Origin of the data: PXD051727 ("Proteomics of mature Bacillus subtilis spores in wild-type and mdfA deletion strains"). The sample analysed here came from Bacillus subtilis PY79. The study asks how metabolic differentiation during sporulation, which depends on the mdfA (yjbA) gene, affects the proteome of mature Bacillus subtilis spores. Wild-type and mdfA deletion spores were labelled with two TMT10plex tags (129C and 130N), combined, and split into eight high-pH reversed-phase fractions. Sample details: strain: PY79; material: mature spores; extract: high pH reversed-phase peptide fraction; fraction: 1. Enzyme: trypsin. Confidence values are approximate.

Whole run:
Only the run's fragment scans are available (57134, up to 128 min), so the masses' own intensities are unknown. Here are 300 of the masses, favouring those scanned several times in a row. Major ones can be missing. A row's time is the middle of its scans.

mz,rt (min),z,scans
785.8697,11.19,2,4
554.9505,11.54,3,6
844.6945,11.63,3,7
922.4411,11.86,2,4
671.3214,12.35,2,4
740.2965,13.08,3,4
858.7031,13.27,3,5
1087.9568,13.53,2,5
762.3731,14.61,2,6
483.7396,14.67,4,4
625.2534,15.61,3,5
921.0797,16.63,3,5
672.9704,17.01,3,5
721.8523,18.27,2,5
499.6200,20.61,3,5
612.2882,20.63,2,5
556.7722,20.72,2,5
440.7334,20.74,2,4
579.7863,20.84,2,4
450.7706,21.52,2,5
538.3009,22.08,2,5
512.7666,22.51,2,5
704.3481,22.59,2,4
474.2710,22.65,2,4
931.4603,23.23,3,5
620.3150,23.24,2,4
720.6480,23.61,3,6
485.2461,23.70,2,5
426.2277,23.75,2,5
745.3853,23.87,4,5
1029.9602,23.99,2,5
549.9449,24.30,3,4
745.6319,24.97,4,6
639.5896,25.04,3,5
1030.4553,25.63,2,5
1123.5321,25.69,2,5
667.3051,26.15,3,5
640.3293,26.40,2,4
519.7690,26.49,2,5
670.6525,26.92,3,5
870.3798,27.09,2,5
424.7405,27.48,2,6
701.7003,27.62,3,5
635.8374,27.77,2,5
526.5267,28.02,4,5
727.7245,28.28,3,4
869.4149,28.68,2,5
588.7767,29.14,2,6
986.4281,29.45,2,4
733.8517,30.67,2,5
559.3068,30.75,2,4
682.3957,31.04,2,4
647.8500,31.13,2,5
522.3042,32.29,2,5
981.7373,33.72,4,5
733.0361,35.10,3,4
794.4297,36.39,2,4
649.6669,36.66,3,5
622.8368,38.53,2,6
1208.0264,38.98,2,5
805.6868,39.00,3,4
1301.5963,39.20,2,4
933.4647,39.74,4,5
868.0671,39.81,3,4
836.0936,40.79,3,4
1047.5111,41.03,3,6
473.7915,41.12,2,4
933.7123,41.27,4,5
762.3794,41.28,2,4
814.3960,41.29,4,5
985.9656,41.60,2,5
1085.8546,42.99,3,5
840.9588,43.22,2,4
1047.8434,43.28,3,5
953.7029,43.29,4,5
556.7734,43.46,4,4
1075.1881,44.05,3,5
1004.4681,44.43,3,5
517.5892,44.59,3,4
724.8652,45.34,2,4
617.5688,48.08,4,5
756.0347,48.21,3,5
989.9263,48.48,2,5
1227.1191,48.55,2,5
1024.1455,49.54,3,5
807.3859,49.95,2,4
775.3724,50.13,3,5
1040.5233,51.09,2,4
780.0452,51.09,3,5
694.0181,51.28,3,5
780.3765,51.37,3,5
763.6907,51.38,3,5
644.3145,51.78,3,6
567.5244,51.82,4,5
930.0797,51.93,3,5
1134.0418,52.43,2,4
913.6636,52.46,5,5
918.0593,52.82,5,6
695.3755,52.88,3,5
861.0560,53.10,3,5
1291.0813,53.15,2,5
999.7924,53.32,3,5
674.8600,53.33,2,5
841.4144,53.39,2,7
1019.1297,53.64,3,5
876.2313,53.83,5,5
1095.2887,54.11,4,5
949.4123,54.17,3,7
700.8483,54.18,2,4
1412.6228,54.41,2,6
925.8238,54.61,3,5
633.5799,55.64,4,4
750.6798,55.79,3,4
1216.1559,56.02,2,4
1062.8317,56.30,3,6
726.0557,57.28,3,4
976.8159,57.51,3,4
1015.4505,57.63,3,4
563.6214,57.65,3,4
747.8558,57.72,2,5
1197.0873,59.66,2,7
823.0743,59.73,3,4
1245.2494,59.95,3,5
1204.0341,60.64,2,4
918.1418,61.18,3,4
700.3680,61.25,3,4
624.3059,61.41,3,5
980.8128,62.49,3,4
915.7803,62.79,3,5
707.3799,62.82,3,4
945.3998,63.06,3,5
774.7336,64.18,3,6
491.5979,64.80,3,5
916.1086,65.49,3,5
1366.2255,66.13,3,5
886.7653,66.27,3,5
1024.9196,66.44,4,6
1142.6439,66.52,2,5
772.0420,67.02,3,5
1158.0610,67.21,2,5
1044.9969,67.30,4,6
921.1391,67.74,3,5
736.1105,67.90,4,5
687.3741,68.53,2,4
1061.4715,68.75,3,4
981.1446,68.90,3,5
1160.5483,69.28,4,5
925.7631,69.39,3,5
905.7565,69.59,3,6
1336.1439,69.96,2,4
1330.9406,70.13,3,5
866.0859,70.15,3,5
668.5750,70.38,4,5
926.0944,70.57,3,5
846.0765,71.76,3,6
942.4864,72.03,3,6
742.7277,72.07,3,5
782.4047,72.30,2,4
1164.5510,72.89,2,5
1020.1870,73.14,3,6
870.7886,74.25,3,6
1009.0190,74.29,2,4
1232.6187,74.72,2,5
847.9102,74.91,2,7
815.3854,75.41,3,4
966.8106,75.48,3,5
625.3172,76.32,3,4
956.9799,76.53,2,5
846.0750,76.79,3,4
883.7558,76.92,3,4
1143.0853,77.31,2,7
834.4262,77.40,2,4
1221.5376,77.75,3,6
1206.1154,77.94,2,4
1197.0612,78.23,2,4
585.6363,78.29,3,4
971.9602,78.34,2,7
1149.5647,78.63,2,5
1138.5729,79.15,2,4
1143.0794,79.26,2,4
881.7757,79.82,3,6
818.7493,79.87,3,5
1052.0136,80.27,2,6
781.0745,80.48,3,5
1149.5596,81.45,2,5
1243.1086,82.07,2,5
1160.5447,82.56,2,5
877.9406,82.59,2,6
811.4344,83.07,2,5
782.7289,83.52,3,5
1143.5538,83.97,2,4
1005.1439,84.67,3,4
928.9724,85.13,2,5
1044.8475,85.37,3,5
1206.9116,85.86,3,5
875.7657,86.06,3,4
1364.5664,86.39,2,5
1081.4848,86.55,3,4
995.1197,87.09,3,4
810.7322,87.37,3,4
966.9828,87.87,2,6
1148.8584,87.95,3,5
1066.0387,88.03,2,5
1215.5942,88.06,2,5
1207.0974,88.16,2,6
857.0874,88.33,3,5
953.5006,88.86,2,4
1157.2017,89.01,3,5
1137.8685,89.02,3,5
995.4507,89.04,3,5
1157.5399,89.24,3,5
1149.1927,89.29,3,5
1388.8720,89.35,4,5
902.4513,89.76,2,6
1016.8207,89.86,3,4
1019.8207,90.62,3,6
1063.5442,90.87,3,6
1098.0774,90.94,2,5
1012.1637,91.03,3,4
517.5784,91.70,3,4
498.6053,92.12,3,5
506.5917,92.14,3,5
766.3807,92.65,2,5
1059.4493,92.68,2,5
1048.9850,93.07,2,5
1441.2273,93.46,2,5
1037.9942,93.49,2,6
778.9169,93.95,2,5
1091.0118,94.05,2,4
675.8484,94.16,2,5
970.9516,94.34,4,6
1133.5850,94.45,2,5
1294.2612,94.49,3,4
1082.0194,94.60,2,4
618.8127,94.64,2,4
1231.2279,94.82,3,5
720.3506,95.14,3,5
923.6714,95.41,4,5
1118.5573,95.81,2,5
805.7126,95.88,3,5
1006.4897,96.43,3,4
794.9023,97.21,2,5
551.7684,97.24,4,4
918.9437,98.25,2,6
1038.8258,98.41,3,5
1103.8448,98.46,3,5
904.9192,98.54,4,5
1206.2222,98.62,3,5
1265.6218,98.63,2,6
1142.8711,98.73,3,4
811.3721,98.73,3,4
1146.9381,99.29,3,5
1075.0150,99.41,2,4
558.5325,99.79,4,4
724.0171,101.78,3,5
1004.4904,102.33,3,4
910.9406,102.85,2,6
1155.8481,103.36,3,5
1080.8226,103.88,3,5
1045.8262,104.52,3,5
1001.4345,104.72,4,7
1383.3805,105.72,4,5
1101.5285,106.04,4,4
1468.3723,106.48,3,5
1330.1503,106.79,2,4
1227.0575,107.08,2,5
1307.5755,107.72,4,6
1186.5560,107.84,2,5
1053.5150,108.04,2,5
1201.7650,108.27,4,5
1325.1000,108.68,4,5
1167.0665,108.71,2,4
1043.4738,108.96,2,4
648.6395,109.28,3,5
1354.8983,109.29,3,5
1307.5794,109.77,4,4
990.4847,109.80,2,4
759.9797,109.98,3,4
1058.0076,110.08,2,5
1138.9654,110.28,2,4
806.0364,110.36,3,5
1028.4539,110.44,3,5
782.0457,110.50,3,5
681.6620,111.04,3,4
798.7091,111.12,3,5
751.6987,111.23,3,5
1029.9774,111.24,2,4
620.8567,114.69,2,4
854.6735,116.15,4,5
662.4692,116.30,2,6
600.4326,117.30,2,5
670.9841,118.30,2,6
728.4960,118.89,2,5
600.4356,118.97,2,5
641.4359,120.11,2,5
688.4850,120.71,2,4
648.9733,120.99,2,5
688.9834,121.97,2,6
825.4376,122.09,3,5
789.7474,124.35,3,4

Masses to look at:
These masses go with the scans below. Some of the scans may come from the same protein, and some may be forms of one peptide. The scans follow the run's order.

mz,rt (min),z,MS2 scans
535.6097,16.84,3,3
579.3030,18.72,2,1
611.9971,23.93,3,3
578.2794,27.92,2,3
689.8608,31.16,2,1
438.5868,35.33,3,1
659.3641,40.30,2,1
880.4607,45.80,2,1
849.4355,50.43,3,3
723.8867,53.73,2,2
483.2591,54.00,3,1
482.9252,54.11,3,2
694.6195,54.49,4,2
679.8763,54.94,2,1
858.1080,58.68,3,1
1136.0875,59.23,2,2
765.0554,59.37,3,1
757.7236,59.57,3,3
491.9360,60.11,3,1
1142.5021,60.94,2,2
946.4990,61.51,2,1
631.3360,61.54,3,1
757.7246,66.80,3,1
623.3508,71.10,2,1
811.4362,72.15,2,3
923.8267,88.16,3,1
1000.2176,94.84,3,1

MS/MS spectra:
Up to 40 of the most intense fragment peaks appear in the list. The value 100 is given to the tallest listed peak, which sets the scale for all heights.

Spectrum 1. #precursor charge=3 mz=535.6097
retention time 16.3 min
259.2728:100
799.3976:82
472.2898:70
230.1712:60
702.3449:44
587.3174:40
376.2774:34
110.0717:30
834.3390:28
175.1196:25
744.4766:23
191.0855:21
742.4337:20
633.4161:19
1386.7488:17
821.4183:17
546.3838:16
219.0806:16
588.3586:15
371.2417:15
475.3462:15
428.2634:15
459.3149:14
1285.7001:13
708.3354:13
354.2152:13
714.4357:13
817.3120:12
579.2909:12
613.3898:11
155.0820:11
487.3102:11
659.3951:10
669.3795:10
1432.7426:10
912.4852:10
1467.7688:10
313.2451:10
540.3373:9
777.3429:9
First choice: M[+15.9949]ATK[+229.1629]EPDDTPVR
ID confidence: very strong, 99%
Competing matches: n/a
Source protein: DEAD-box ATP-dependent RNA helicase CshA (cshA, P96614)
Peaks accounted for: 155.0820 = b2-CH4SO | 175.1196 = y1 | 191.0855 = a2 | 219.0806 = b2 | 230.1712 = intact tag | 354.2152 = y3-NH3 | 371.2417 = y3 | 472.2898 = y4 | 587.3174 = y5 | 588.3586 = TK[+229.1629]E internal | 613.3898 = b4-CH4SO | 659.3951 = ATK[+229.1629]E internal | 702.3449 = y6 | 742.4337 = b5-CH4SO | 799.3976 = y7 | 1285.7001 = y9 | 1386.7488 = y10

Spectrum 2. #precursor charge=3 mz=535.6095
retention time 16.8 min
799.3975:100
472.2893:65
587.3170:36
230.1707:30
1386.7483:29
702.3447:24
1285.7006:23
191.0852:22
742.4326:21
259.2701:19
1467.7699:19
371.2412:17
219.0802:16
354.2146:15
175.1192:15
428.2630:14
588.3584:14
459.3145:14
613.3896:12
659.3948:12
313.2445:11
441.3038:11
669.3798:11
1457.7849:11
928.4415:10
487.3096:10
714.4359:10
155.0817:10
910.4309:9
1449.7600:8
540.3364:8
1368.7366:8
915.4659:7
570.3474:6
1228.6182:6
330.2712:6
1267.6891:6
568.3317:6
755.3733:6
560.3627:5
The same precursor as scan 1. The peaks in common include scan 1's y1, y3, y4, y5, y6, y7, y9 and y10.
First choice: M[+15.9949]ATK[+229.1629]EPDDTPVR
ID confidence: very strong, 99%
Competing matches: n/a
Source protein: DEAD-box ATP-dependent RNA helicase CshA (cshA, P96614)
Peaks accounted for: 155.0817 = b2-CH4SO | 175.1192 = y1 | 191.0852 = a2 | 219.0802 = b2 | 230.1707 = intact tag | 354.2146 = y3-NH3 | 371.2412 = y3 | 441.3038 = TK[+229.1629]-H2O internal | 459.3145 = TK[+229.1629] internal | 472.2893 = y4 | 487.3096 = K[+229.1629]E internal | 570.3474 = TK[+229.1629]E-H2O internal | 587.3170 = y5 | 588.3584 = TK[+229.1629]E internal | 613.3896 = b4-CH4SO | 659.3948 = ATK[+229.1629]E internal | 702.3447 = y6 | 742.4326 = b5-CH4SO | 799.3975 = y7 | 910.4309 = y8-H2O | 928.4415 = y8 | 1267.6891 = y9-H2O | 1285.7006 = y9 | 1368.7366 = y10-H2O | 1386.7483 = y10 | 1457.7849 = y11

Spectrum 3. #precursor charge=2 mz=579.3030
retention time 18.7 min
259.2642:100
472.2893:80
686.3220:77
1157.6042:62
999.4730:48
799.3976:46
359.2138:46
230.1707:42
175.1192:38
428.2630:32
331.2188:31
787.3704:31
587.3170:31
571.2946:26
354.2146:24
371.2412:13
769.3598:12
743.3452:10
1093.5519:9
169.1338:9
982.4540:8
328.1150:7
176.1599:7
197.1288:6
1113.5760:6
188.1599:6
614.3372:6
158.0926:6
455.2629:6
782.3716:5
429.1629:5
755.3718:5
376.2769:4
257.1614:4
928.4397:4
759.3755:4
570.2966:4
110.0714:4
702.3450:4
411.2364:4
Relative to scan 2, the neutral mass is about 447.22 Da lighter. Shared peaks include scan 2's y1, y3, y4, y5, y6 and y7.
First choice: [+229.1629]-EPDDTPVR
ID confidence: very strong, 99%
Competing matches: n/a
Source protein: DEAD-box ATP-dependent RNA helicase CshA (cshA, P96614)
Peaks accounted for: 158.0926 = y1-NH3 | 169.1338 = PV-CO internal | 175.1192 = y1 | 197.1288 = PV internal | 230.1707 = intact tag | 257.1614 = y2-NH3 | 328.1150 = PDD internal | 331.2188 = a1 | 354.2146 = y3-NH3 | 359.2138 = b1 | 371.2412 = y3 | 429.1629 = PDDT internal | 455.2629 = y4-NH3 | 472.2893 = y4 | 570.2966 = prec-H2O^2+ | 571.2946 = b3 | 587.3170 = y5 | 686.3220 = b4 | 702.3450 = y6 | 759.3755 = a5 | 769.3598 = b5-H2O | 782.3716 = y7-NH3 | 787.3704 = b5 | 799.3976 = y7 | 1157.6042 = prec

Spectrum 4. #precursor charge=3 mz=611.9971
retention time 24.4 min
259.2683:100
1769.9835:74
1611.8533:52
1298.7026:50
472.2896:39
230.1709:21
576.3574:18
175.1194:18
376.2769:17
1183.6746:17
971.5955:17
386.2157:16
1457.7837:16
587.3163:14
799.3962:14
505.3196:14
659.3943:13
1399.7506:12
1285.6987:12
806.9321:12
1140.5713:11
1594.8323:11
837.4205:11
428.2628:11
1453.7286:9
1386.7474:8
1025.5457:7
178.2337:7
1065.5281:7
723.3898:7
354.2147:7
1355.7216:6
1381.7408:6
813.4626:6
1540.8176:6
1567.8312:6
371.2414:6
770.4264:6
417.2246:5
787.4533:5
Against scan 1, the neutral mass is about 229.16 Da heavier. Shared peaks include scan 1's y1, y3, y4, y5, y7, y9 and y10.
First choice: [+229.1629]-M[+15.9949]ATK[+229.1629]EPDDTPVR
ID confidence: very strong, 99%
Competing matches: n/a
Source protein: DEAD-box ATP-dependent RNA helicase CshA (cshA, P96614)
Peaks accounted for: 175.1194 = y1 | 230.1709 = intact tag | 354.2147 = y3-NH3 | 371.2414 = y3 | 472.2896 = y4 | 587.3163 = y5 | 799.3962 = y7 | 971.5955 = b5-CH4SO | 1183.6746 = b7-CH4SO | 1285.6987 = y9 | 1298.7026 = b8-CH4SO | 1386.7474 = y10 | 1399.7506 = b9-CH4SO | 1457.7837 = y11

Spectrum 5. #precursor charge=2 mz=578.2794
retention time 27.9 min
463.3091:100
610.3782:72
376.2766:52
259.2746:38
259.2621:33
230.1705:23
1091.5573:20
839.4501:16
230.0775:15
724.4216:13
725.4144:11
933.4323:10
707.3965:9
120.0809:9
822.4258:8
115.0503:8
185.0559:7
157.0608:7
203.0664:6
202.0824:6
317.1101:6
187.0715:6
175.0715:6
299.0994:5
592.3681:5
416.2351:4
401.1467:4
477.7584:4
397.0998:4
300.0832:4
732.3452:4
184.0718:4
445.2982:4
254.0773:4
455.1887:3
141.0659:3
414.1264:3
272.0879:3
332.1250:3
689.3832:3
First choice: unassigned

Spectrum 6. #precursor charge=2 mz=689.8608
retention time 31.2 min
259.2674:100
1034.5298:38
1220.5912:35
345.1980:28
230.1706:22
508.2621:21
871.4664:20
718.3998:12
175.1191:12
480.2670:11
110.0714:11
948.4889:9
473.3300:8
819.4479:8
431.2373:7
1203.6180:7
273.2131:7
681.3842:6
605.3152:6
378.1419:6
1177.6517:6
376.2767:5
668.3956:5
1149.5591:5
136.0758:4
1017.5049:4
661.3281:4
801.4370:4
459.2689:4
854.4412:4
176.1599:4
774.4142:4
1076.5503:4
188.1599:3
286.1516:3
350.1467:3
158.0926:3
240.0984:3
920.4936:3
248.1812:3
First choice: [+229.1629]-DYPLTEQQR
ID confidence: very strong, 99%
Competing matches: n/a
Source protein: tRNA (guanine-N(1)-)-methyltransferase (trmD, A0A085CBL2)
Peaks accounted for: 136.0758 = imm(Y) | 158.0926 = y1-NH3 | 175.1191 = y1 | 230.1706 = intact tag | 286.1516 = y2-NH3 | 345.1980 = b1 | 431.2373 = y3 | 480.2670 = a2 | 508.2621 = b2 | 605.3152 = b3 | 661.3281 = y5 | 718.3998 = b4 | 774.4142 = y6 | 801.4370 = b5-H2O | 819.4479 = b5 | 854.4412 = y7-NH3 | 871.4664 = y7 | 920.4936 = a6 | 948.4889 = b6 | 1017.5049 = y8-NH3 | 1034.5298 = y8 | 1076.5503 = b7

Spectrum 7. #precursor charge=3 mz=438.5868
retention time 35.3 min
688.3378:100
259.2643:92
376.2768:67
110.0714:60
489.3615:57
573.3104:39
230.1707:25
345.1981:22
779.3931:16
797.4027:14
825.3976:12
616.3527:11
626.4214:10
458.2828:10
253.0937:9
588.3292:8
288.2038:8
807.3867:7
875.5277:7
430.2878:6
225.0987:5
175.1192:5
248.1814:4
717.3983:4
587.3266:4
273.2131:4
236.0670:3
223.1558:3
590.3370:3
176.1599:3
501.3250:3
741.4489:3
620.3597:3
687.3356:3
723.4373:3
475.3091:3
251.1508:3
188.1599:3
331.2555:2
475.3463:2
First choice: [+229.1629]-DIN[+0.9840]DHLK[+229.1629]
ID confidence: very strong, 99%
Competing matches: n/a
Source protein: Uncharacterized protein YabR (yabR, P37560)
Peaks accounted for: 110.0714 = imm(H) | 223.1558 = HL-CO internal | 225.0987 = DH-CO internal | 230.1707 = intact tag | 251.1508 = HL internal | 253.0937 = DH internal | 345.1981 = b1 | 376.2768 = y1 | 430.2878 = a2 | 458.2828 = b2 | 489.3615 = y2 | 573.3104 = b3 | 626.4214 = y3 | 688.3378 = b4 | 723.4373 = y4-H2O | 741.4489 = y4 | 797.4027 = a5 | 807.3867 = b5-H2O | 825.3976 = b5

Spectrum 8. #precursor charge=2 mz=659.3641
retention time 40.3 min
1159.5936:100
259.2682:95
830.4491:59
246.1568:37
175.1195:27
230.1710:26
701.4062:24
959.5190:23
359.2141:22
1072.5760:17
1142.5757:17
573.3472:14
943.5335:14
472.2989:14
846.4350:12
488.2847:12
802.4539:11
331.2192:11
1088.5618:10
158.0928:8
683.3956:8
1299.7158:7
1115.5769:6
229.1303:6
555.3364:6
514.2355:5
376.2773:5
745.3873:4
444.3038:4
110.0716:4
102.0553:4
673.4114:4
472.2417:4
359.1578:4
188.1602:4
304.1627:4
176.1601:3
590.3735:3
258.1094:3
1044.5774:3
First choice: [+229.1629]-ELTQEIEAR
ID confidence: very strong, 99%
Competing matches: n/a
Source protein: Uncharacterized protein YfhS (yfhS, O31585)
Peaks accounted for: 102.0553 = imm(E) | 158.0928 = y1-NH3 | 175.1195 = y1 | 229.1303 = y2-NH3 | 230.1710 = intact tag | 246.1568 = y2 | 258.1094 = QE internal | 331.2192 = a1 | 359.1578 = TQE internal | 359.2141 = b1 | 444.3038 = a2 | 472.2417 = LTQE internal | 472.2989 = b2 | 488.2847 = y4 | 555.3364 = b3-H2O | 573.3472 = b3 | 673.4114 = a4 | 683.3956 = b4-H2O | 701.4062 = b4 | 745.3873 = y6 | 802.4539 = a5 | 830.4491 = b5 | 846.4350 = y7 | 943.5335 = b6 | 959.5190 = y8 | 1044.5774 = a7 | 1072.5760 = b7

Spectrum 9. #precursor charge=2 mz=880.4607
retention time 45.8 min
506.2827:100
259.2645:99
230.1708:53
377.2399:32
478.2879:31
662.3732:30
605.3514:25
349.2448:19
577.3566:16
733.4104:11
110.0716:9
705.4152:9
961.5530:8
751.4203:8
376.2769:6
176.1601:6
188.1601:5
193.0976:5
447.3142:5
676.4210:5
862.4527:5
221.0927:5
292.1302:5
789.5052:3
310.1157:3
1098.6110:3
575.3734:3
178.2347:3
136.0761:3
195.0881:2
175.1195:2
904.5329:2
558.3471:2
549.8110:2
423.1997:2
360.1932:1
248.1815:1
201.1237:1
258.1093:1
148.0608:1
First choice: GYAAEGIHGDLTQAK[+229.1629]
ID confidence: strong, 90%
Competing matches: n/a
Source protein: DEAD-box ATP-dependent RNA helicase CshA (cshA, P96614)
Peaks accounted for: 110.0716 = imm(H) | 136.0761 = imm(Y) | 193.0976 = a2 | 221.0927 = b2 | 230.1708 = intact tag | 292.1302 = b3 | 376.2769 = y1 | 447.3142 = y2 | 549.8110 = y8^2+ | 558.3471 = y3-NH3 | 575.3734 = y3 | 676.4210 = y4 | 789.5052 = y5 | 904.5329 = y6 | 961.5530 = y7 | 1098.6110 = y8

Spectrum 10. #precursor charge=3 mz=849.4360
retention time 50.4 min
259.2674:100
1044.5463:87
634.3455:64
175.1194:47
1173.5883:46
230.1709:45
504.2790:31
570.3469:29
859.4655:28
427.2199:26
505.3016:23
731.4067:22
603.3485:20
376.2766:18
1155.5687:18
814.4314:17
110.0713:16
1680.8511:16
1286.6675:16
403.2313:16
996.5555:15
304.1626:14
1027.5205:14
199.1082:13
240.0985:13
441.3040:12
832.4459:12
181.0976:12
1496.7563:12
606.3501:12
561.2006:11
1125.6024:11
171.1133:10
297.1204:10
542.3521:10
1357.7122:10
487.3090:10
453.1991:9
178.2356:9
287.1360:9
First choice: M[+15.9949]K[+229.1629]EPTLDEALEGQQQVTVER
ID confidence: very strong, 99%
Competing matches: n/a
Source protein: DEAD-box ATP-dependent RNA helicase CshA (cshA, P96614)
Peaks accounted for: 171.1133 = PT-CO internal | 175.1194 = y1 | 181.0976 = PT-H2O internal | 199.1082 = PT internal | 230.1709 = intact tag | 287.1360 = y2-NH3 | 304.1626 = y2 | 403.2313 = y3 | 427.2199 = PTLD internal | 441.3040 = b2-CH4SO | 487.3090 = K[+229.1629]E internal | 504.2790 = y4 | 505.3016 = b2 | 570.3469 = b3-CH4SO | 603.3485 = y5 | 606.3501 = a3 | 634.3455 = b3 | 814.4314 = b5-H2O | 832.4459 = b5 | 859.4655 = y7 | 996.5555 = b7-CH4SO | 1027.5205 = y9-NH3 | 1044.5463 = y9 | 1125.6024 = b8-CH4SO | 1155.5687 = y10-H2O | 1173.5883 = y10 | 1286.6675 = y11 | 1357.7122 = y12

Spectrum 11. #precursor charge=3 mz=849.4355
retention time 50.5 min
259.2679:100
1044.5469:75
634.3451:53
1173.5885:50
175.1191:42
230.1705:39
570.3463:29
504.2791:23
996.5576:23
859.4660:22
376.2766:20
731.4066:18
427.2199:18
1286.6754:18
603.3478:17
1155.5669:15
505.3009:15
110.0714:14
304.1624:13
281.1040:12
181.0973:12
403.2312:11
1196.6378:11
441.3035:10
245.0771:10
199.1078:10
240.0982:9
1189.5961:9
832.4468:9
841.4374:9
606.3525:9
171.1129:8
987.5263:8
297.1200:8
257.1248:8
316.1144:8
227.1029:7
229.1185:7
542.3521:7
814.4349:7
Same precursor as scan 10 and at about the same time. Recurring here: scan 10's y2, y3, y4, y5, y7, y9, y10 and y11.
First choice: M[+15.9949]K[+229.1629]EPTLDEALEGQQQVTVER
ID confidence: very strong, 99%
Competing matches: n/a
Source protein: DEAD-box ATP-dependent RNA helicase CshA (cshA, P96614)
Peaks accounted for: 171.1129 = PT-CO internal | 175.1191 = y1 | 181.0973 = PT-H2O internal | 199.1078 = PT internal | 227.1029 = EP internal | 229.1185 = LD internal | 230.1705 = intact tag | 245.0771 = DE internal | 257.1248 = QQ internal | 304.1624 = y2 | 316.1144 = DEA internal | 403.2312 = y3 | 427.2199 = PTLD internal | 441.3035 = b2-CH4SO | 504.2791 = y4 | 505.3009 = b2 | 570.3463 = b3-CH4SO | 603.3478 = y5 | 606.3525 = a3 | 634.3451 = b3 | 814.4349 = b5-H2O | 832.4468 = b5 | 859.4660 = y7 | 987.5263 = y8 | 996.5576 = b7-CH4SO | 1044.5469 = y9 | 1173.5885 = y10 | 1189.5961 = b8 | 1196.6378 = b9-CH4SO | 1286.6754 = y11

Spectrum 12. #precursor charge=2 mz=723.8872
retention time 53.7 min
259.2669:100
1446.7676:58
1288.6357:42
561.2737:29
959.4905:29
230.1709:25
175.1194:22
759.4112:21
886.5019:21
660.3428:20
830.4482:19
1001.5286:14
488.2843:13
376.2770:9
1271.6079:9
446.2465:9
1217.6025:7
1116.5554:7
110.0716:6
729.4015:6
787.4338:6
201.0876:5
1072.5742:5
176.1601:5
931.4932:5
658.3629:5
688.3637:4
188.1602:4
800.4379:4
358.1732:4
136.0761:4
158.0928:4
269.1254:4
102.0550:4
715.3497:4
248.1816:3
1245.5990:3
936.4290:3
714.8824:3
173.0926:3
First choice: [+229.1629]-TDDVVAEIAER
ID confidence: very strong, 99%
Competing matches: n/a
Source protein: (R,R)-butanediol dehydrogenase (bdhA, O34788)
Peaks accounted for: 102.0550 = imm(E) | 158.0928 = y1-NH3 | 173.0926 = AE-CO internal | 175.1194 = y1 | 201.0876 = AE internal | 230.1709 = intact tag | 358.1732 = y3-NH3 | 446.2465 = b2 | 488.2843 = y4 | 561.2737 = b3 | 660.3428 = b4 | 688.3637 = y6 | 714.8824 = prec-H2O^2+ | 759.4112 = b5 | 787.4338 = y7 | 830.4482 = b6 | 886.5019 = y8 | 931.4932 = a7 | 959.4905 = b7 | 1001.5286 = y9 | 1072.5742 = b8 | 1116.5554 = y10 | 1446.7676 = prec

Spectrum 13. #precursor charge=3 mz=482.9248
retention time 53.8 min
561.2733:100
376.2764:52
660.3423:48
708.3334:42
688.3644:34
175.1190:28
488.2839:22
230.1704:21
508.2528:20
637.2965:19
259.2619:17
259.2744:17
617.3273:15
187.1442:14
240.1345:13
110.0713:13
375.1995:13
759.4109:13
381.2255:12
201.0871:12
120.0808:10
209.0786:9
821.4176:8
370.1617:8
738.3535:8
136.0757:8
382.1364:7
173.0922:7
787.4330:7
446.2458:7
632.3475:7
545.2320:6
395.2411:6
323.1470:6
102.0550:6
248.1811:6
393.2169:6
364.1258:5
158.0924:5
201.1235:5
Same neutral mass as scan 12, at another charge and at about the same time. Recurring here: that scan's b2, b3, b4, b5, y1, y4, y6 and y7.
First choice: [+229.1629]-TDDVVAEIAER
ID confidence: very strong, 99%
Competing matches: n/a
Source protein: (R,R)-butanediol dehydrogenase (bdhA, O34788)
Peaks accounted for: 102.0550 = imm(E) | 158.0924 = y1-NH3 | 173.0922 = AE-CO internal | 175.1190 = y1 | 201.0871 = AE internal | 230.1704 = intact tag | 375.1995 = y3 | 446.2458 = b2 | 488.2839 = y4 | 561.2733 = b3 | 617.3273 = y5 | 632.3475 = a4 | 660.3423 = b4 | 688.3644 = y6 | 759.4109 = b5 | 787.4330 = y7

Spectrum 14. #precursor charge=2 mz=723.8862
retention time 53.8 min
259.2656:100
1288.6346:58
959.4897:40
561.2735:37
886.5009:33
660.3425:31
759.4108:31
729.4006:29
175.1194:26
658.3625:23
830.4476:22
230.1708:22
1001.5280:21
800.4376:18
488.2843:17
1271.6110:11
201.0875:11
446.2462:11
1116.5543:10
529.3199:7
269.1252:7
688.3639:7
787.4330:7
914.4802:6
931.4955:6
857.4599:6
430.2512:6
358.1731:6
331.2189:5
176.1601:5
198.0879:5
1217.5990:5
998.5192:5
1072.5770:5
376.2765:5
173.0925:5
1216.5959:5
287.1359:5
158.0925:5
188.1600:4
The same precursor as scan 12 and at about the same time. Recurring here: that scan's b8, y1, y4, y6, y7, y8, y9 and y10.
First choice: [+229.1629]-TDDVVAEIAER
ID confidence: very strong, 99%
Competing matches: n/a
Source protein: (R,R)-butanediol dehydrogenase (bdhA, O34788)
Peaks accounted for: 158.0925 = y1-NH3 | 173.0925 = AE-CO internal | 175.1194 = y1 | 201.0875 = AE internal | 230.1708 = intact tag | 287.1359 = y2-NH3 | 331.2189 = b1 | 358.1731 = y3-NH3 | 446.2462 = b2 | 488.2843 = y4 | 561.2735 = b3 | 660.3425 = b4 | 688.3639 = y6 | 759.4108 = b5 | 787.4330 = y7 | 830.4476 = b6 | 886.5009 = y8 | 931.4955 = a7 | 959.4897 = b7 | 1001.5280 = y9 | 1072.5770 = b8 | 1116.5543 = y10
Another precursor seems to contribute: [+229.1629]-EAVEAAGGTAEVI/2 at m/z 723.39, with 430.2512 = b2 | 529.3199 = b3 | 658.3625 = b4 | 729.4006 = b5 | 800.4376 = b6 | 857.4599 = b7 | 914.4802 = b8

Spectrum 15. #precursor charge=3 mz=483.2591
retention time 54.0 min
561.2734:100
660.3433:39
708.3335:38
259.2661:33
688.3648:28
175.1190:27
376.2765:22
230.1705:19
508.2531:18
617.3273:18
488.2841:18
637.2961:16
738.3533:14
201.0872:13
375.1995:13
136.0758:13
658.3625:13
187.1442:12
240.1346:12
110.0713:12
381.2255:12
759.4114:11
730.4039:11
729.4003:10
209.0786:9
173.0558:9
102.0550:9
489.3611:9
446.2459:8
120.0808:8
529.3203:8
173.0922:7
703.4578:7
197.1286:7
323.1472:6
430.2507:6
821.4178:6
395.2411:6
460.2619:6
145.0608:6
First choice: [+229.1629]-TDDVVAEIAER isolated at M+1
ID confidence: very strong, 99%
Competing matches: n/a
Source protein: (R,R)-butanediol dehydrogenase (bdhA, O34788)
Peaks accounted for: 102.0550 = imm(E) | 173.0922 = AE-CO internal | 175.1190 = y1 | 201.0872 = AE internal | 230.1705 = intact tag | 375.1995 = y3 | 446.2459 = b2 | 488.2841 = y4 | 561.2734 = b3 | 617.3273 = y5 | 660.3433 = b4 | 688.3648 = y6 | 759.4114 = b5

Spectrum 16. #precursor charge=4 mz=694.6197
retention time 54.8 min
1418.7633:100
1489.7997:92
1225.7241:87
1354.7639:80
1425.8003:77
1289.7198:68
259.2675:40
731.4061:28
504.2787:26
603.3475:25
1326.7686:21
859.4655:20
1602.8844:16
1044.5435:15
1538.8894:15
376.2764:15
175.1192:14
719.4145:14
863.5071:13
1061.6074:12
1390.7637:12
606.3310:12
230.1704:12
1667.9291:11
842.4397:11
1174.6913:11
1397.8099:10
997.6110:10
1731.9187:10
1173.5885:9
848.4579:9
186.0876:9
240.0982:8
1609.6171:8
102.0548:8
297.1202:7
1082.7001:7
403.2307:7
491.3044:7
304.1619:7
Relative to scan 10, the neutral mass is about 229.16 Da heavier. The peaks in common include scan 10's y1, y2, y3, y4, y5, y7, y9 and y10. Moved by the same mass: scan 10's b3 to 863.5071, b5 to 1061.6074.
First choice: [+229.1629]-M[+15.9949]K[+229.1629]EPTLDEALEGQQQVTVER
ID confidence: very strong, 98%
Competing matches: n/a
Source protein: DEAD-box ATP-dependent RNA helicase CshA (cshA, P96614)
Peaks accounted for: 102.0548 = imm(E) | 175.1192 = y1 | 186.0876 = GQ internal | 230.1704 = intact tag | 304.1619 = y2 | 403.2307 = y3 | 504.2787 = y4 | 603.3475 = y5 | 731.4061 = y6 | 842.4397 = y7-NH3 | 859.4655 = y7 | 863.5071 = b3 | 997.6110 = b5-CH4SO | 1044.5435 = y9 | 1061.6074 = b5 | 1173.5885 = y10 | 1174.6913 = b6 | 1225.7241 = b7-CH4SO | 1289.7198 = b7 | 1354.7639 = b8-CH4SO | 1390.7637 = a8 | 1418.7633 = b8 | 1425.8003 = b9-CH4SO | 1489.7997 = b9 | 1538.8894 = b10-CH4SO | 1602.8844 = b10 | 1667.9291 = b11-CH4SO | 1731.9187 = b11

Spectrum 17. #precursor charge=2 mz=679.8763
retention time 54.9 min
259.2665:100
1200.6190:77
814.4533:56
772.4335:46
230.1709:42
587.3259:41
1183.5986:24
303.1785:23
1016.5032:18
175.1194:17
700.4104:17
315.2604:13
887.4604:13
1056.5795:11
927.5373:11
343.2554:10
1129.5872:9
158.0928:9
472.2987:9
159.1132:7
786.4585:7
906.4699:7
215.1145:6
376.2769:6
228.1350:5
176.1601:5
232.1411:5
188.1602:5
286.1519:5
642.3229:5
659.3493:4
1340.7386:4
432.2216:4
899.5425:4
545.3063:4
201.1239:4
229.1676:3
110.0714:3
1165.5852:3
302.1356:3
First choice: [+229.1629]-IEDLNIEAGR
ID confidence: very strong, 99%
Competing matches: n/a
Source protein: Probable endonuclease 4 (nfo, P54476)
Peaks accounted for: 158.0928 = y1-NH3 | 175.1194 = y1 | 215.1145 = y2-NH3 | 228.1350 = LN internal | 230.1709 = intact tag | 232.1411 = y2 | 286.1519 = y3-NH3 | 303.1785 = y3 | 315.2604 = a1 | 343.2554 = b1 | 432.2216 = y4 | 472.2987 = b2 | 545.3063 = y5 | 587.3259 = b3 | 642.3229 = y6-NH3 | 659.3493 = y6 | 700.4104 = b4 | 772.4335 = y7 | 786.4585 = a5 | 814.4533 = b5 | 887.4604 = y8 | 899.5425 = a6 | 927.5373 = b6 | 1016.5032 = y9 | 1056.5795 = b7

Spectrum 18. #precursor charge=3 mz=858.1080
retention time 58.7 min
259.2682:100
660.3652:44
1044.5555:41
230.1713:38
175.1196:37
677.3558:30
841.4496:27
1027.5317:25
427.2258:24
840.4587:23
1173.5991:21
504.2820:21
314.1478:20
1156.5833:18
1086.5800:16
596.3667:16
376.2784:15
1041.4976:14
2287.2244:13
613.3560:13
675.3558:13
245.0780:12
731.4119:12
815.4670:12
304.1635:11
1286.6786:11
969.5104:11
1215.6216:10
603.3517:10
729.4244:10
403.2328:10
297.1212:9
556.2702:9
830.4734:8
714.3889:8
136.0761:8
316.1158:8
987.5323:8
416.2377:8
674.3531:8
Against scan 10, the neutral mass is about 26.02 Da heavier. Shared peaks include that scan's y1, y2, y3, y4, y5, y9, y10 and y11. Moved by the same mass: scan 10's b3 to 660.3652.
First choice: [+229.1629]-MK[+42.0106]EPTLDEALEGQQQVTVER
ID confidence: strong, 90%
Competing matches: n/a
Source protein: DEAD-box ATP-dependent RNA helicase CshA (cshA, P96614)
Peaks accounted for: 175.1196 = y1 | 230.1713 = intact tag | 245.0780 = DE internal | 304.1635 = y2 | 314.1478 = GQQ internal | 316.1158 = DEA internal | 403.2328 = y3 | 427.2258 = PTLD internal | 504.2820 = y4 | 556.2702 = PTLDE internal | 603.3517 = y5 | 660.3652 = b3 | 714.3889 = y6-NH3 | 731.4119 = y6 | 840.4587 = b5-H2O | 841.4496 = b5-NH3 | 969.5104 = y8-H2O | 987.5323 = y8 | 1027.5317 = y9-NH3 | 1044.5555 = y9 | 1086.5800 = b7 | 1156.5833 = y10-NH3 | 1173.5991 = y10 | 1215.6216 = b8 | 1286.6786 = y11

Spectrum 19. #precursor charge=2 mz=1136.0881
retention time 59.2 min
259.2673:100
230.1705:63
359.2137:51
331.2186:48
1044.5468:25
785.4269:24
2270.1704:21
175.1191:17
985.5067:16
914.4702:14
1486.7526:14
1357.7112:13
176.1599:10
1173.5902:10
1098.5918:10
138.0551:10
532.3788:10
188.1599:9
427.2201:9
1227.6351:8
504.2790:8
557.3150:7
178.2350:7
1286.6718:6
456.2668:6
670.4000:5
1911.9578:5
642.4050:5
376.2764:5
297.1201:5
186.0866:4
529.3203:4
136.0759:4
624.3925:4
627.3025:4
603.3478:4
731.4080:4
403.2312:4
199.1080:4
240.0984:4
Compared with scan 11, the neutral mass is about 275.12 Da lighter. Recurring here: that scan's y1, y3, y4, y5, y9, y10 and y11. Moved by the same mass: that scan's b3 to 359.2137 (b1 here), b5 to 557.3150 (b3 here), b8 to 914.4702 (b6 here).
First choice: [+229.1629]-EPTLDEALEGQQQVTVER
ID confidence: very strong, 99%
Competing matches: n/a
Source protein: DEAD-box ATP-dependent RNA helicase CshA (cshA, P96614)
Peaks accounted for: 175.1191 = y1 | 186.0866 = GQ internal | 199.1080 = PT internal | 230.1705 = intact tag | 331.2186 = a1 | 359.2137 = b1 | 403.2312 = y3 | 427.2201 = PTLD internal | 456.2668 = b2 | 504.2790 = y4 | 529.3203 = a3 | 557.3150 = b3 | 603.3478 = y5 | 627.3025 = PTLDEA internal | 642.4050 = a4 | 670.4000 = b4 | 731.4080 = y6 | 785.4269 = b5 | 914.4702 = b6 | 985.5067 = b7 | 1044.5468 = y9 | 1098.5918 = b8 | 1173.5902 = y10 | 1227.6351 = b9 | 1286.6718 = y11 | 1357.7112 = y12 | 1486.7526 = y13

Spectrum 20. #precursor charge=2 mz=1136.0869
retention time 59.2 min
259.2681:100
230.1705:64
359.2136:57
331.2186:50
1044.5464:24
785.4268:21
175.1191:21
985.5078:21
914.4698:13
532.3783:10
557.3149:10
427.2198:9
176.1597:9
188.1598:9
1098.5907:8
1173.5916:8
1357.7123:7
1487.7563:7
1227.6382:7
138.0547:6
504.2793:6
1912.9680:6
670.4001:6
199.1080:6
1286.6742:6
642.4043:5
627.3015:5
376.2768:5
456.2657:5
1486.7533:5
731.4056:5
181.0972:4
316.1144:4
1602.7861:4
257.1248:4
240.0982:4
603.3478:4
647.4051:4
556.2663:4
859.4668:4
The same precursor as scan 19 and at about the same time. Shared peaks include that scan's y4, y5, y6, y9, y10, y11, y12 and y13.
First choice: [+229.1629]-EPTLDEALEGQQQVTVER
ID confidence: very strong, 99%
Competing matches: n/a
Source protein: DEAD-box ATP-dependent RNA helicase CshA (cshA, P96614)
Peaks accounted for: 175.1191 = y1 | 181.0972 = PT-H2O internal | 199.1080 = PT internal | 230.1705 = intact tag | 257.1248 = QQ internal | 316.1144 = DEA internal | 331.2186 = a1 | 359.2136 = b1 | 427.2198 = PTLD internal | 456.2657 = b2 | 504.2793 = y4 | 556.2663 = PTLDE internal | 557.3149 = b3 | 603.3478 = y5 | 627.3015 = PTLDEA internal | 642.4043 = a4 | 670.4001 = b4 | 731.4056 = y6 | 785.4268 = b5 | 859.4668 = y7 | 914.4698 = b6 | 985.5078 = b7 | 1044.5464 = y9 | 1098.5907 = b8 | 1173.5916 = y10 | 1227.6382 = b9 | 1286.6742 = y11 | 1357.7123 = y12 | 1486.7533 = y13 | 1487.7563 = y13 M+1 | 1912.9680 = y17

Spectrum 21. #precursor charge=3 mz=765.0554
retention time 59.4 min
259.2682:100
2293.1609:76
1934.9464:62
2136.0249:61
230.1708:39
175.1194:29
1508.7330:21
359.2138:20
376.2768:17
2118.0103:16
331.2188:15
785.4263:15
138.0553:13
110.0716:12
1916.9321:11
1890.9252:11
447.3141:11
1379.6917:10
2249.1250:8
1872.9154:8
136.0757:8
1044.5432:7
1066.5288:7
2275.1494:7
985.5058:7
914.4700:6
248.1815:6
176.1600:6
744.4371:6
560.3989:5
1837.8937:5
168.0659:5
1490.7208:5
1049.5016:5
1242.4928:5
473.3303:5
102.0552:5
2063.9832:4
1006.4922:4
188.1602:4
First choice: [+229.1629]-EPTLDEALEGQQQVTVER with a sodium ion in place of a proton (+21.982 Da); the site is not settled
ID confidence: weak, 40%
Competing matches: n/a
Source protein: DEAD-box ATP-dependent RNA helicase CshA (cshA, P96614), if the peptide is right
Peaks accounted for: 102.0552 = imm(E) | 175.1194 = y1 | 230.1708 = intact tag | 331.2188 = a1 | 359.2138 = b1 | 785.4263 = b5 | 914.4700 = b6 | 985.5058 = b7 | 1044.5432 = y9 | 1379.6917 = y12 | 1490.7208 = y13-H2O | 1508.7330 = y13 | 1837.8937 = y16 | 1872.9154 = b15-H2O | 1890.9252 = b15 | 1916.9321 = y17-H2O | 1934.9464 = y17 | 2293.1609 = prec

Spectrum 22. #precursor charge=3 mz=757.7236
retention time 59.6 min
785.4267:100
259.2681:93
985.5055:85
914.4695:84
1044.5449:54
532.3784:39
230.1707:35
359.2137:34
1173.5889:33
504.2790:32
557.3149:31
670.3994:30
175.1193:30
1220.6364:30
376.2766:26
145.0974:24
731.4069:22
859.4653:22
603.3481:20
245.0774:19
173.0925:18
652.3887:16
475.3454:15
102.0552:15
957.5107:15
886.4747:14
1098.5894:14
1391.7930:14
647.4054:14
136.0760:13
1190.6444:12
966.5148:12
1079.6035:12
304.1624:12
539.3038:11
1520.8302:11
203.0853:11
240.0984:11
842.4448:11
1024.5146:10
Same neutral mass as scan 20, at another charge and at about the same time. Shared peaks include that scan's b8, y1, y4, y5, y6, y7, y9 and y10.
First choice: [+229.1629]-EPTLDEALEGQQQVTVER
ID confidence: very strong, 99%
Competing matches: n/a
Source protein: DEAD-box ATP-dependent RNA helicase CshA (cshA, P96614)
Peaks accounted for: 102.0552 = imm(E) | 175.1193 = y1 | 230.1707 = intact tag | 245.0774 = DE internal | 304.1624 = y2 | 359.2137 = b1 | 504.2790 = y4 | 539.3038 = b3-H2O | 557.3149 = b3 | 603.3481 = y5 | 652.3887 = b4-H2O | 670.3994 = b4 | 731.4069 = y6 | 785.4267 = b5 | 842.4448 = y7-NH3 | 859.4653 = y7 | 886.4747 = a6 | 914.4695 = b6 | 957.5107 = a7 | 985.5055 = b7 | 1044.5449 = y9 | 1098.5894 = b8 | 1173.5889 = y10

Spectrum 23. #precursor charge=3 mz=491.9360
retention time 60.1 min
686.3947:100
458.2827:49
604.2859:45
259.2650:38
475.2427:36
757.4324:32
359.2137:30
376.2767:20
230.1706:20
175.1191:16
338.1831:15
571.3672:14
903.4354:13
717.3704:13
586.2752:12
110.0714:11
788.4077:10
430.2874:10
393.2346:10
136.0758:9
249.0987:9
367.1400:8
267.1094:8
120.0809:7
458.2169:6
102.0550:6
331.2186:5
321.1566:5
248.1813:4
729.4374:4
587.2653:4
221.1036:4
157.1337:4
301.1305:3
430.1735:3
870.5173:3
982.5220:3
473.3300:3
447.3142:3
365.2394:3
First choice: [+229.1629]-EVIDAIEHYR
ID confidence: very strong, 99%
Competing matches: n/a
Source protein: Uncharacterized protein YqeH (yqeH, P54453)
Peaks accounted for: 102.0550 = imm(E) | 110.0714 = imm(H) | 136.0758 = imm(Y) | 175.1191 = y1 | 230.1706 = intact tag | 249.0987 = EH-H2O internal | 267.1094 = EH internal | 301.1305 = HY internal | 321.1566 = y2-NH3 | 331.2186 = a1 | 338.1831 = y2 | 359.2137 = b1 | 430.1735 = EHY internal | 430.2874 = a2 | 458.2169 = y3-NH3 | 458.2827 = b2 | 475.2427 = y3 | 571.3672 = b3 | 586.2752 = y4-H2O | 587.2653 = y4-NH3 | 604.2859 = y4 | 686.3947 = b4 | 717.3704 = y5 | 729.4374 = a5 | 757.4324 = b5 | 788.4077 = y6 | 870.5173 = b6 | 903.4354 = y7

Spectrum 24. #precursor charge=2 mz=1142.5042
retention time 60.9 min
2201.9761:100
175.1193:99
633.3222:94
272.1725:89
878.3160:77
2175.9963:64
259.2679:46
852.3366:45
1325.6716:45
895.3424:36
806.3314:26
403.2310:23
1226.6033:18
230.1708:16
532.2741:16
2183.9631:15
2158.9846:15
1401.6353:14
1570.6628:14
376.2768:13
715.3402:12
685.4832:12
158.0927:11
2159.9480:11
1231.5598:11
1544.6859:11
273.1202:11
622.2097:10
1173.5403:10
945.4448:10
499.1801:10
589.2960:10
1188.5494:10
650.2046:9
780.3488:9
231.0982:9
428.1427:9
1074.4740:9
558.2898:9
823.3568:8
First choice: none found

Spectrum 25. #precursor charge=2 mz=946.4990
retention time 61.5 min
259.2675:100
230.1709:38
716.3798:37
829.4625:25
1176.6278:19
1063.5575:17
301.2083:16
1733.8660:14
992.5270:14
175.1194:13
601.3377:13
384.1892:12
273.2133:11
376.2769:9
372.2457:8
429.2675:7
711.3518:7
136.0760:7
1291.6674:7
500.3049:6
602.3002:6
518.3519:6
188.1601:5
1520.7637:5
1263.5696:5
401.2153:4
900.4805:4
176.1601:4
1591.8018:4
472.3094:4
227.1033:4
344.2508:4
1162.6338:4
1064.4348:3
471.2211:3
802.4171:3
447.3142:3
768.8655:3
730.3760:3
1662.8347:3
First choice: [+229.1629]-AAGATDIYAVELSPER
ID confidence: very strong, 99%
Competing matches: n/a
Source protein: (R,R)-butanediol dehydrogenase (bdhA, O34788)
Peaks accounted for: 136.0760 = imm(Y) | 175.1194 = y1 | 227.1033 = PE internal | 230.1709 = intact tag | 273.2133 = a1 | 301.2083 = b1 | 344.2508 = a2 | 372.2457 = b2 | 384.1892 = y3-NH3 | 401.2153 = y3 | 429.2675 = b3 | 471.2211 = y4-NH3 | 472.3094 = a4 | 500.3049 = b4 | 601.3377 = y5 | 716.3798 = b6 | 730.3760 = y6 | 829.4625 = b7 | 900.4805 = y8 | 992.5270 = b8 | 1063.5575 = b9 | 1162.6338 = b10 | 1176.6278 = y10 | 1291.6674 = b11 | 1520.7637 = y14 | 1591.8018 = y15

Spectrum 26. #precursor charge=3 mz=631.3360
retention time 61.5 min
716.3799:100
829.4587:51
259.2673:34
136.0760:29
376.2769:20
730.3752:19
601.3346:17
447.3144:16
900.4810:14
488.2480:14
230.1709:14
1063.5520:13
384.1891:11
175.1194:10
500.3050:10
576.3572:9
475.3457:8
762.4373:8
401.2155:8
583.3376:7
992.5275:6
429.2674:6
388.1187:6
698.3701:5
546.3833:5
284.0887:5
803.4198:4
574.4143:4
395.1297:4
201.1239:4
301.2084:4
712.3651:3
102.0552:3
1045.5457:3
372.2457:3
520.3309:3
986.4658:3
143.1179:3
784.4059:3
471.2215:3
Same neutral mass as scan 25, in a different charge state and at about the same time. Shared peaks include that scan's b6, b7, b8, y1, y3, y5, y6 and y8.
First choice: [+229.1629]-AAGATDIYAVELSPER
ID confidence: very strong, 99%
Competing matches: n/a
Source protein: (R,R)-butanediol dehydrogenase (bdhA, O34788)
Peaks accounted for: 102.0552 = imm(E) | 136.0760 = imm(Y) | 175.1194 = y1 | 201.1239 = LS internal | 230.1709 = intact tag | 301.2084 = b1 | 372.2457 = b2 | 384.1891 = y3-NH3 | 401.2155 = y3 | 429.2674 = b3 | 471.2215 = y4-NH3 | 488.2480 = y4 | 500.3050 = b4 | 583.3376 = b5-H2O | 601.3346 = y5 | 698.3701 = b6-H2O | 712.3651 = y6-H2O | 716.3799 = b6 | 730.3752 = y6 | 829.4587 = b7 | 900.4810 = y8 | 992.5275 = b8 | 1045.5457 = b9-H2O

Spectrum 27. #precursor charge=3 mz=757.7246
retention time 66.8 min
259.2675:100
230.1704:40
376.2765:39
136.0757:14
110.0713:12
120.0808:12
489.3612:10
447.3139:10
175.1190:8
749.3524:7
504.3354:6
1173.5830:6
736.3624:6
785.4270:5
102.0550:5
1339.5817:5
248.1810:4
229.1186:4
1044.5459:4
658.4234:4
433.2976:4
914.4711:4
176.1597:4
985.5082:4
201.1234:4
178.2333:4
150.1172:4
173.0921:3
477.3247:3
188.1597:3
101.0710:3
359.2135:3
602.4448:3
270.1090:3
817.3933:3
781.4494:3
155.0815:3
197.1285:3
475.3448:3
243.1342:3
The same precursor as scan 22, but 7 min later. The peaks in common include that scan's b1, b5, b6, b7, y1, y9 and y10.
First choice: [+229.1629]-EPTLDEALEGQQQVTVER
ID confidence: strong, 90%
Competing matches: n/a
Source protein: DEAD-box ATP-dependent RNA helicase CshA (cshA, P96614)
Peaks accounted for: 101.0710 = imm(Q) | 102.0550 = imm(E) | 175.1190 = y1 | 230.1704 = intact tag | 359.2135 = b1 | 785.4270 = b5 | 914.4711 = b6 | 985.5082 = b7 | 1044.5459 = y9 | 1173.5830 = y10

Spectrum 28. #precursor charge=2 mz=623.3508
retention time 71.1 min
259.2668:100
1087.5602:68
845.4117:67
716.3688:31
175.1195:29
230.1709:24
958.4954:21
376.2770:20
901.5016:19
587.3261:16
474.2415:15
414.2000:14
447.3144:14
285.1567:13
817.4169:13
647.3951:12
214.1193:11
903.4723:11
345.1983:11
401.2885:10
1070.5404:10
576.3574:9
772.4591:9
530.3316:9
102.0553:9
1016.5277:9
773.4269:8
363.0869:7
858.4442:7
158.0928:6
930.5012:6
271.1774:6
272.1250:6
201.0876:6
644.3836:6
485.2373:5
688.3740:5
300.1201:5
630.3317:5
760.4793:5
First choice: [+229.1629]-DELEELLR
ID confidence: strong, 90%
Competing matches: n/a
Source protein: Protein-arginine-phosphatase (ywlE, P39155)
Peaks accounted for: 102.0553 = imm(E) | 158.0928 = y1-NH3 | 175.1195 = y1 | 230.1709 = intact tag | 271.1774 = y2-NH3 | 345.1983 = b1 | 401.2885 = y3 | 474.2415 = b2 | 530.3316 = y4 | 587.3261 = b3 | 688.3740 = a4 | 716.3688 = b4 | 772.4591 = y6 | 817.4169 = a5 | 845.4117 = b5 | 901.5016 = y7 | 930.5012 = a6 | 958.4954 = b6

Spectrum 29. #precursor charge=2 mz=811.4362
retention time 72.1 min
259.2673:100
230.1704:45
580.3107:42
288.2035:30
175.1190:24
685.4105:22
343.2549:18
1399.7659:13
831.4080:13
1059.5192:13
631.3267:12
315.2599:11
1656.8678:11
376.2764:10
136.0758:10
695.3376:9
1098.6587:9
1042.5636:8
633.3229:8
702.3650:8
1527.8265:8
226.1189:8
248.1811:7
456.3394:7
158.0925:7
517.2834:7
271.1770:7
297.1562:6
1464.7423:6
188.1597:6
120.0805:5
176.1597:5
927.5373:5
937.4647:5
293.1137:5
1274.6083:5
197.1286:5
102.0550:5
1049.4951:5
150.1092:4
First choice: [+229.1629]-ILNDLTEQGYAR
ID confidence: strong, 85%
Competing matches: n/a
Source protein: Tyrosine-type recombinase/integrase (P5633_21860, A0AAX3RMY5)
Peaks accounted for: 102.0550 = imm(E) | 136.0758 = imm(Y) | 158.0925 = y1-NH3 | 175.1190 = y1 | 230.1704 = intact tag | 315.2599 = a1 | 343.2549 = b1 | 456.3394 = b2 | 685.4105 = b4

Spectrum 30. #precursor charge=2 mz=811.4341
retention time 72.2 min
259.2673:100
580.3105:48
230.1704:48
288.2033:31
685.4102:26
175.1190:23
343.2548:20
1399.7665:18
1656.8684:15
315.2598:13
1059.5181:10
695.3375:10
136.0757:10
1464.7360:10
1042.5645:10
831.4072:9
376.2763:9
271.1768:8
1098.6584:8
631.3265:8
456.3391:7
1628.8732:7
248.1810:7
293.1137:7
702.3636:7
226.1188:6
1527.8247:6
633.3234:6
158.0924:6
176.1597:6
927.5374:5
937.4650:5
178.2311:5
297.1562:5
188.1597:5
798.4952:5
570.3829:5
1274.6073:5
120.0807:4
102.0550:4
The same precursor as scan 29 and at about the same time. Shared peaks include scan 29's b1, b2, b4 and y1.
First choice: [+229.1629]-ILNDLTEQGYAR
ID confidence: strong, 85%
Competing matches: n/a
Source protein: Tyrosine-type recombinase/integrase (P5633_21860, A0AAX3RMY5)
Peaks accounted for: 102.0550 = imm(E) | 136.0757 = imm(Y) | 158.0924 = y1-NH3 | 175.1190 = y1 | 230.1704 = intact tag | 315.2598 = a1 | 343.2548 = b1 | 456.3391 = b2 | 570.3829 = b3 | 685.4102 = b4 | 798.4952 = b5

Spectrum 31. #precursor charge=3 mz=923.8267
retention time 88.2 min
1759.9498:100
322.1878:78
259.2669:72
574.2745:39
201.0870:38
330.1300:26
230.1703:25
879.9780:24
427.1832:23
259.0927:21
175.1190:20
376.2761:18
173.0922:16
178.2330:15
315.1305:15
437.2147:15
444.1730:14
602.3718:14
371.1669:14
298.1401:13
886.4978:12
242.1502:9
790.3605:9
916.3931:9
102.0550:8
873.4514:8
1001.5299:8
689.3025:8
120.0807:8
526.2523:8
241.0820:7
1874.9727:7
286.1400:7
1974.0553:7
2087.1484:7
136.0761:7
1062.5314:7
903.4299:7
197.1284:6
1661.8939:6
Relative to scan 12, the neutral mass is about 1322.70 Da heavier. Recurring here: that scan's y1, y8 and y9.
First choice: AEELGAIIVDPSK[+229.1629]TDDVVAEIAER
ID confidence: strong, 90%
Competing matches: n/a
Source protein: (R,R)-butanediol dehydrogenase (bdhA, O34788)
Peaks accounted for: 102.0550 = imm(E) | 173.0922 = a2 | 175.1190 = y1 | 201.0870 = b2 | 230.1703 = intact tag | 330.1300 = b3 | 879.9780 = y14^2+ | 886.4978 = y8 | 1001.5299 = y9 | 1661.8939 = y13

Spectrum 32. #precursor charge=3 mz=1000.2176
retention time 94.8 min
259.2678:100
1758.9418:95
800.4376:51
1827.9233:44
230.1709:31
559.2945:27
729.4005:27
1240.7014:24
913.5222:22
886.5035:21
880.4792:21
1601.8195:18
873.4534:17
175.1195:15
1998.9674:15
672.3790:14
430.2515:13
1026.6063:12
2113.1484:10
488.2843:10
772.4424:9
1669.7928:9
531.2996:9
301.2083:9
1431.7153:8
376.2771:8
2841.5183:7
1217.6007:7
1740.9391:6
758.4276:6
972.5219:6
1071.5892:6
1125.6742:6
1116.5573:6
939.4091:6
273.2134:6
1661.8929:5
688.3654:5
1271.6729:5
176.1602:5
Against scan 31, the neutral mass is about 229.17 Da heavier. Shared peaks include scan 31's y1, y8 and y13. Moved by the same mass: scan 31's b2 to 430.2515, b3 to 559.2945.
First choice: [+229.1629]-AEELGAIIVDPSK[+229.1629]TDDVVAEIAER
ID confidence: very strong, 99%
Competing matches: n/a
Source protein: (R,R)-butanediol dehydrogenase (bdhA, O34788)
Peaks accounted for: 175.1195 = y1 | 230.1709 = intact tag | 273.2134 = a1 | 301.2083 = b1 | 430.2515 = b2 | 488.2843 = y4 | 531.2996 = a3 | 559.2945 = b3 | 672.3790 = b4 | 688.3654 = y6 | 729.4005 = b5 | 758.4276 = PSK[+229.1629]TD internal | 772.4424 = a6 | 800.4376 = b6 | 873.4534 = PSK[+229.1629]TDD internal | 886.5035 = y8 | 913.5222 = b7 | 1026.6063 = b8 | 1116.5573 = y10 | 1125.6742 = b9 | 1217.6007 = y11 | 1240.7014 = b10 | 1661.8929 = y13 | 1740.9391 = y14-H2O | 1758.9418 = y14 | 2113.1484 = b16

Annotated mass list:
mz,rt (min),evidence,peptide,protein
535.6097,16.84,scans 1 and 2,M[+15.9949]ATK[+229.1629]EPDDTPVR,cshA
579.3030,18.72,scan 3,[+229.1629]-EPDDTPVR,cshA
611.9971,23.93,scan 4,[+229.1629]-M[+15.9949]ATK[+229.1629]EPDDTPVR,cshA
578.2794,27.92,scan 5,unlabelled,-
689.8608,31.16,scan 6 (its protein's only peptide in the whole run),[+229.1629]-DYPLTEQQR,trmD (rests on one peptide)
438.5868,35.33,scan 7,[+229.1629]-DIN[+0.9840]DHLK[+229.1629],yabR
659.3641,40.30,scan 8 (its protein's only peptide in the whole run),[+229.1629]-ELTQEIEAR,yfhS (rests on one peptide)
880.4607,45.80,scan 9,GYAAEGIHGDLTQAK[+229.1629],cshA
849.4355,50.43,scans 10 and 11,M[+15.9949]K[+229.1629]EPTLDEALEGQQQVTVER,cshA
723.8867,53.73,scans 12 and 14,[+229.1629]-TDDVVAEIAER,bdhA
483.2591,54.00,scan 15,[+229.1629]-TDDVVAEIAER isolated at M+1,bdhA
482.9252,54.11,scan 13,[+229.1629]-TDDVVAEIAER,bdhA
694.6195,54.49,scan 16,[+229.1629]-M[+15.9949]K[+229.1629]EPTLDEALEGQQQVTVER,cshA
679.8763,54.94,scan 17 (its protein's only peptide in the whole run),[+229.1629]-IEDLNIEAGR,nfo (rests on one peptide)
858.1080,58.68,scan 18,[+229.1629]-MK[+42.0106]EPTLDEALEGQQQVTVER,cshA
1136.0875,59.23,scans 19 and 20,[+229.1629]-EPTLDEALEGQQQVTVER,cshA
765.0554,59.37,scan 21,[+229.1629]-EPTLDEALEGQQQVTVER with a sodium ion in place of a proton (+21.982 Da) (unlocalised) (only a guess),"cshA, if the peptide is right"
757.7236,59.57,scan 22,[+229.1629]-EPTLDEALEGQQQVTVER,cshA
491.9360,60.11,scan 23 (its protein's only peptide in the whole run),[+229.1629]-EVIDAIEHYR,yqeH (rests on one peptide)
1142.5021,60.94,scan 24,unlabelled,-
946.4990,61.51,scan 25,[+229.1629]-AAGATDIYAVELSPER,bdhA
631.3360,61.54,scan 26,[+229.1629]-AAGATDIYAVELSPER,bdhA
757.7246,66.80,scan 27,[+229.1629]-EPTLDEALEGQQQVTVER,cshA
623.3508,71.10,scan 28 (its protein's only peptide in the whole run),[+229.1629]-DELEELLR,ywlE (rests on one peptide)
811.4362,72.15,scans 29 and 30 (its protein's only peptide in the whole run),[+229.1629]-ILNDLTEQGYAR,Tyrosine-type recombinase/integrase (A0AAX3RMY5) (rests on one peptide)
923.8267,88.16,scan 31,AEELGAIIVDPSK[+229.1629]TDDVVAEIAER,bdhA
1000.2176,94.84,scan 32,[+229.1629]-AEELGAIIVDPSK[+229.1629]TDDVVAEIAER,bdhA

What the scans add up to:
- Scans 1, 2, 3, 4, 9, 10, 11, 16, 18, 19, 20, 22 and 27: 5 peptides of DEAD-box ATP-dependent RNA helicase CshA (cshA, P96614). These scans cover residues 265-279, 367-386 and 422-433 of its 494 residues. Scan 21 may belong here too.
- Scans 12, 13, 14, 15, 25, 26, 31 and 32: 3 peptides of (R,R)-butanediol dehydrogenase (bdhA, O34788). These scans cover residues 190-205 and 209-232 of its 346 residues.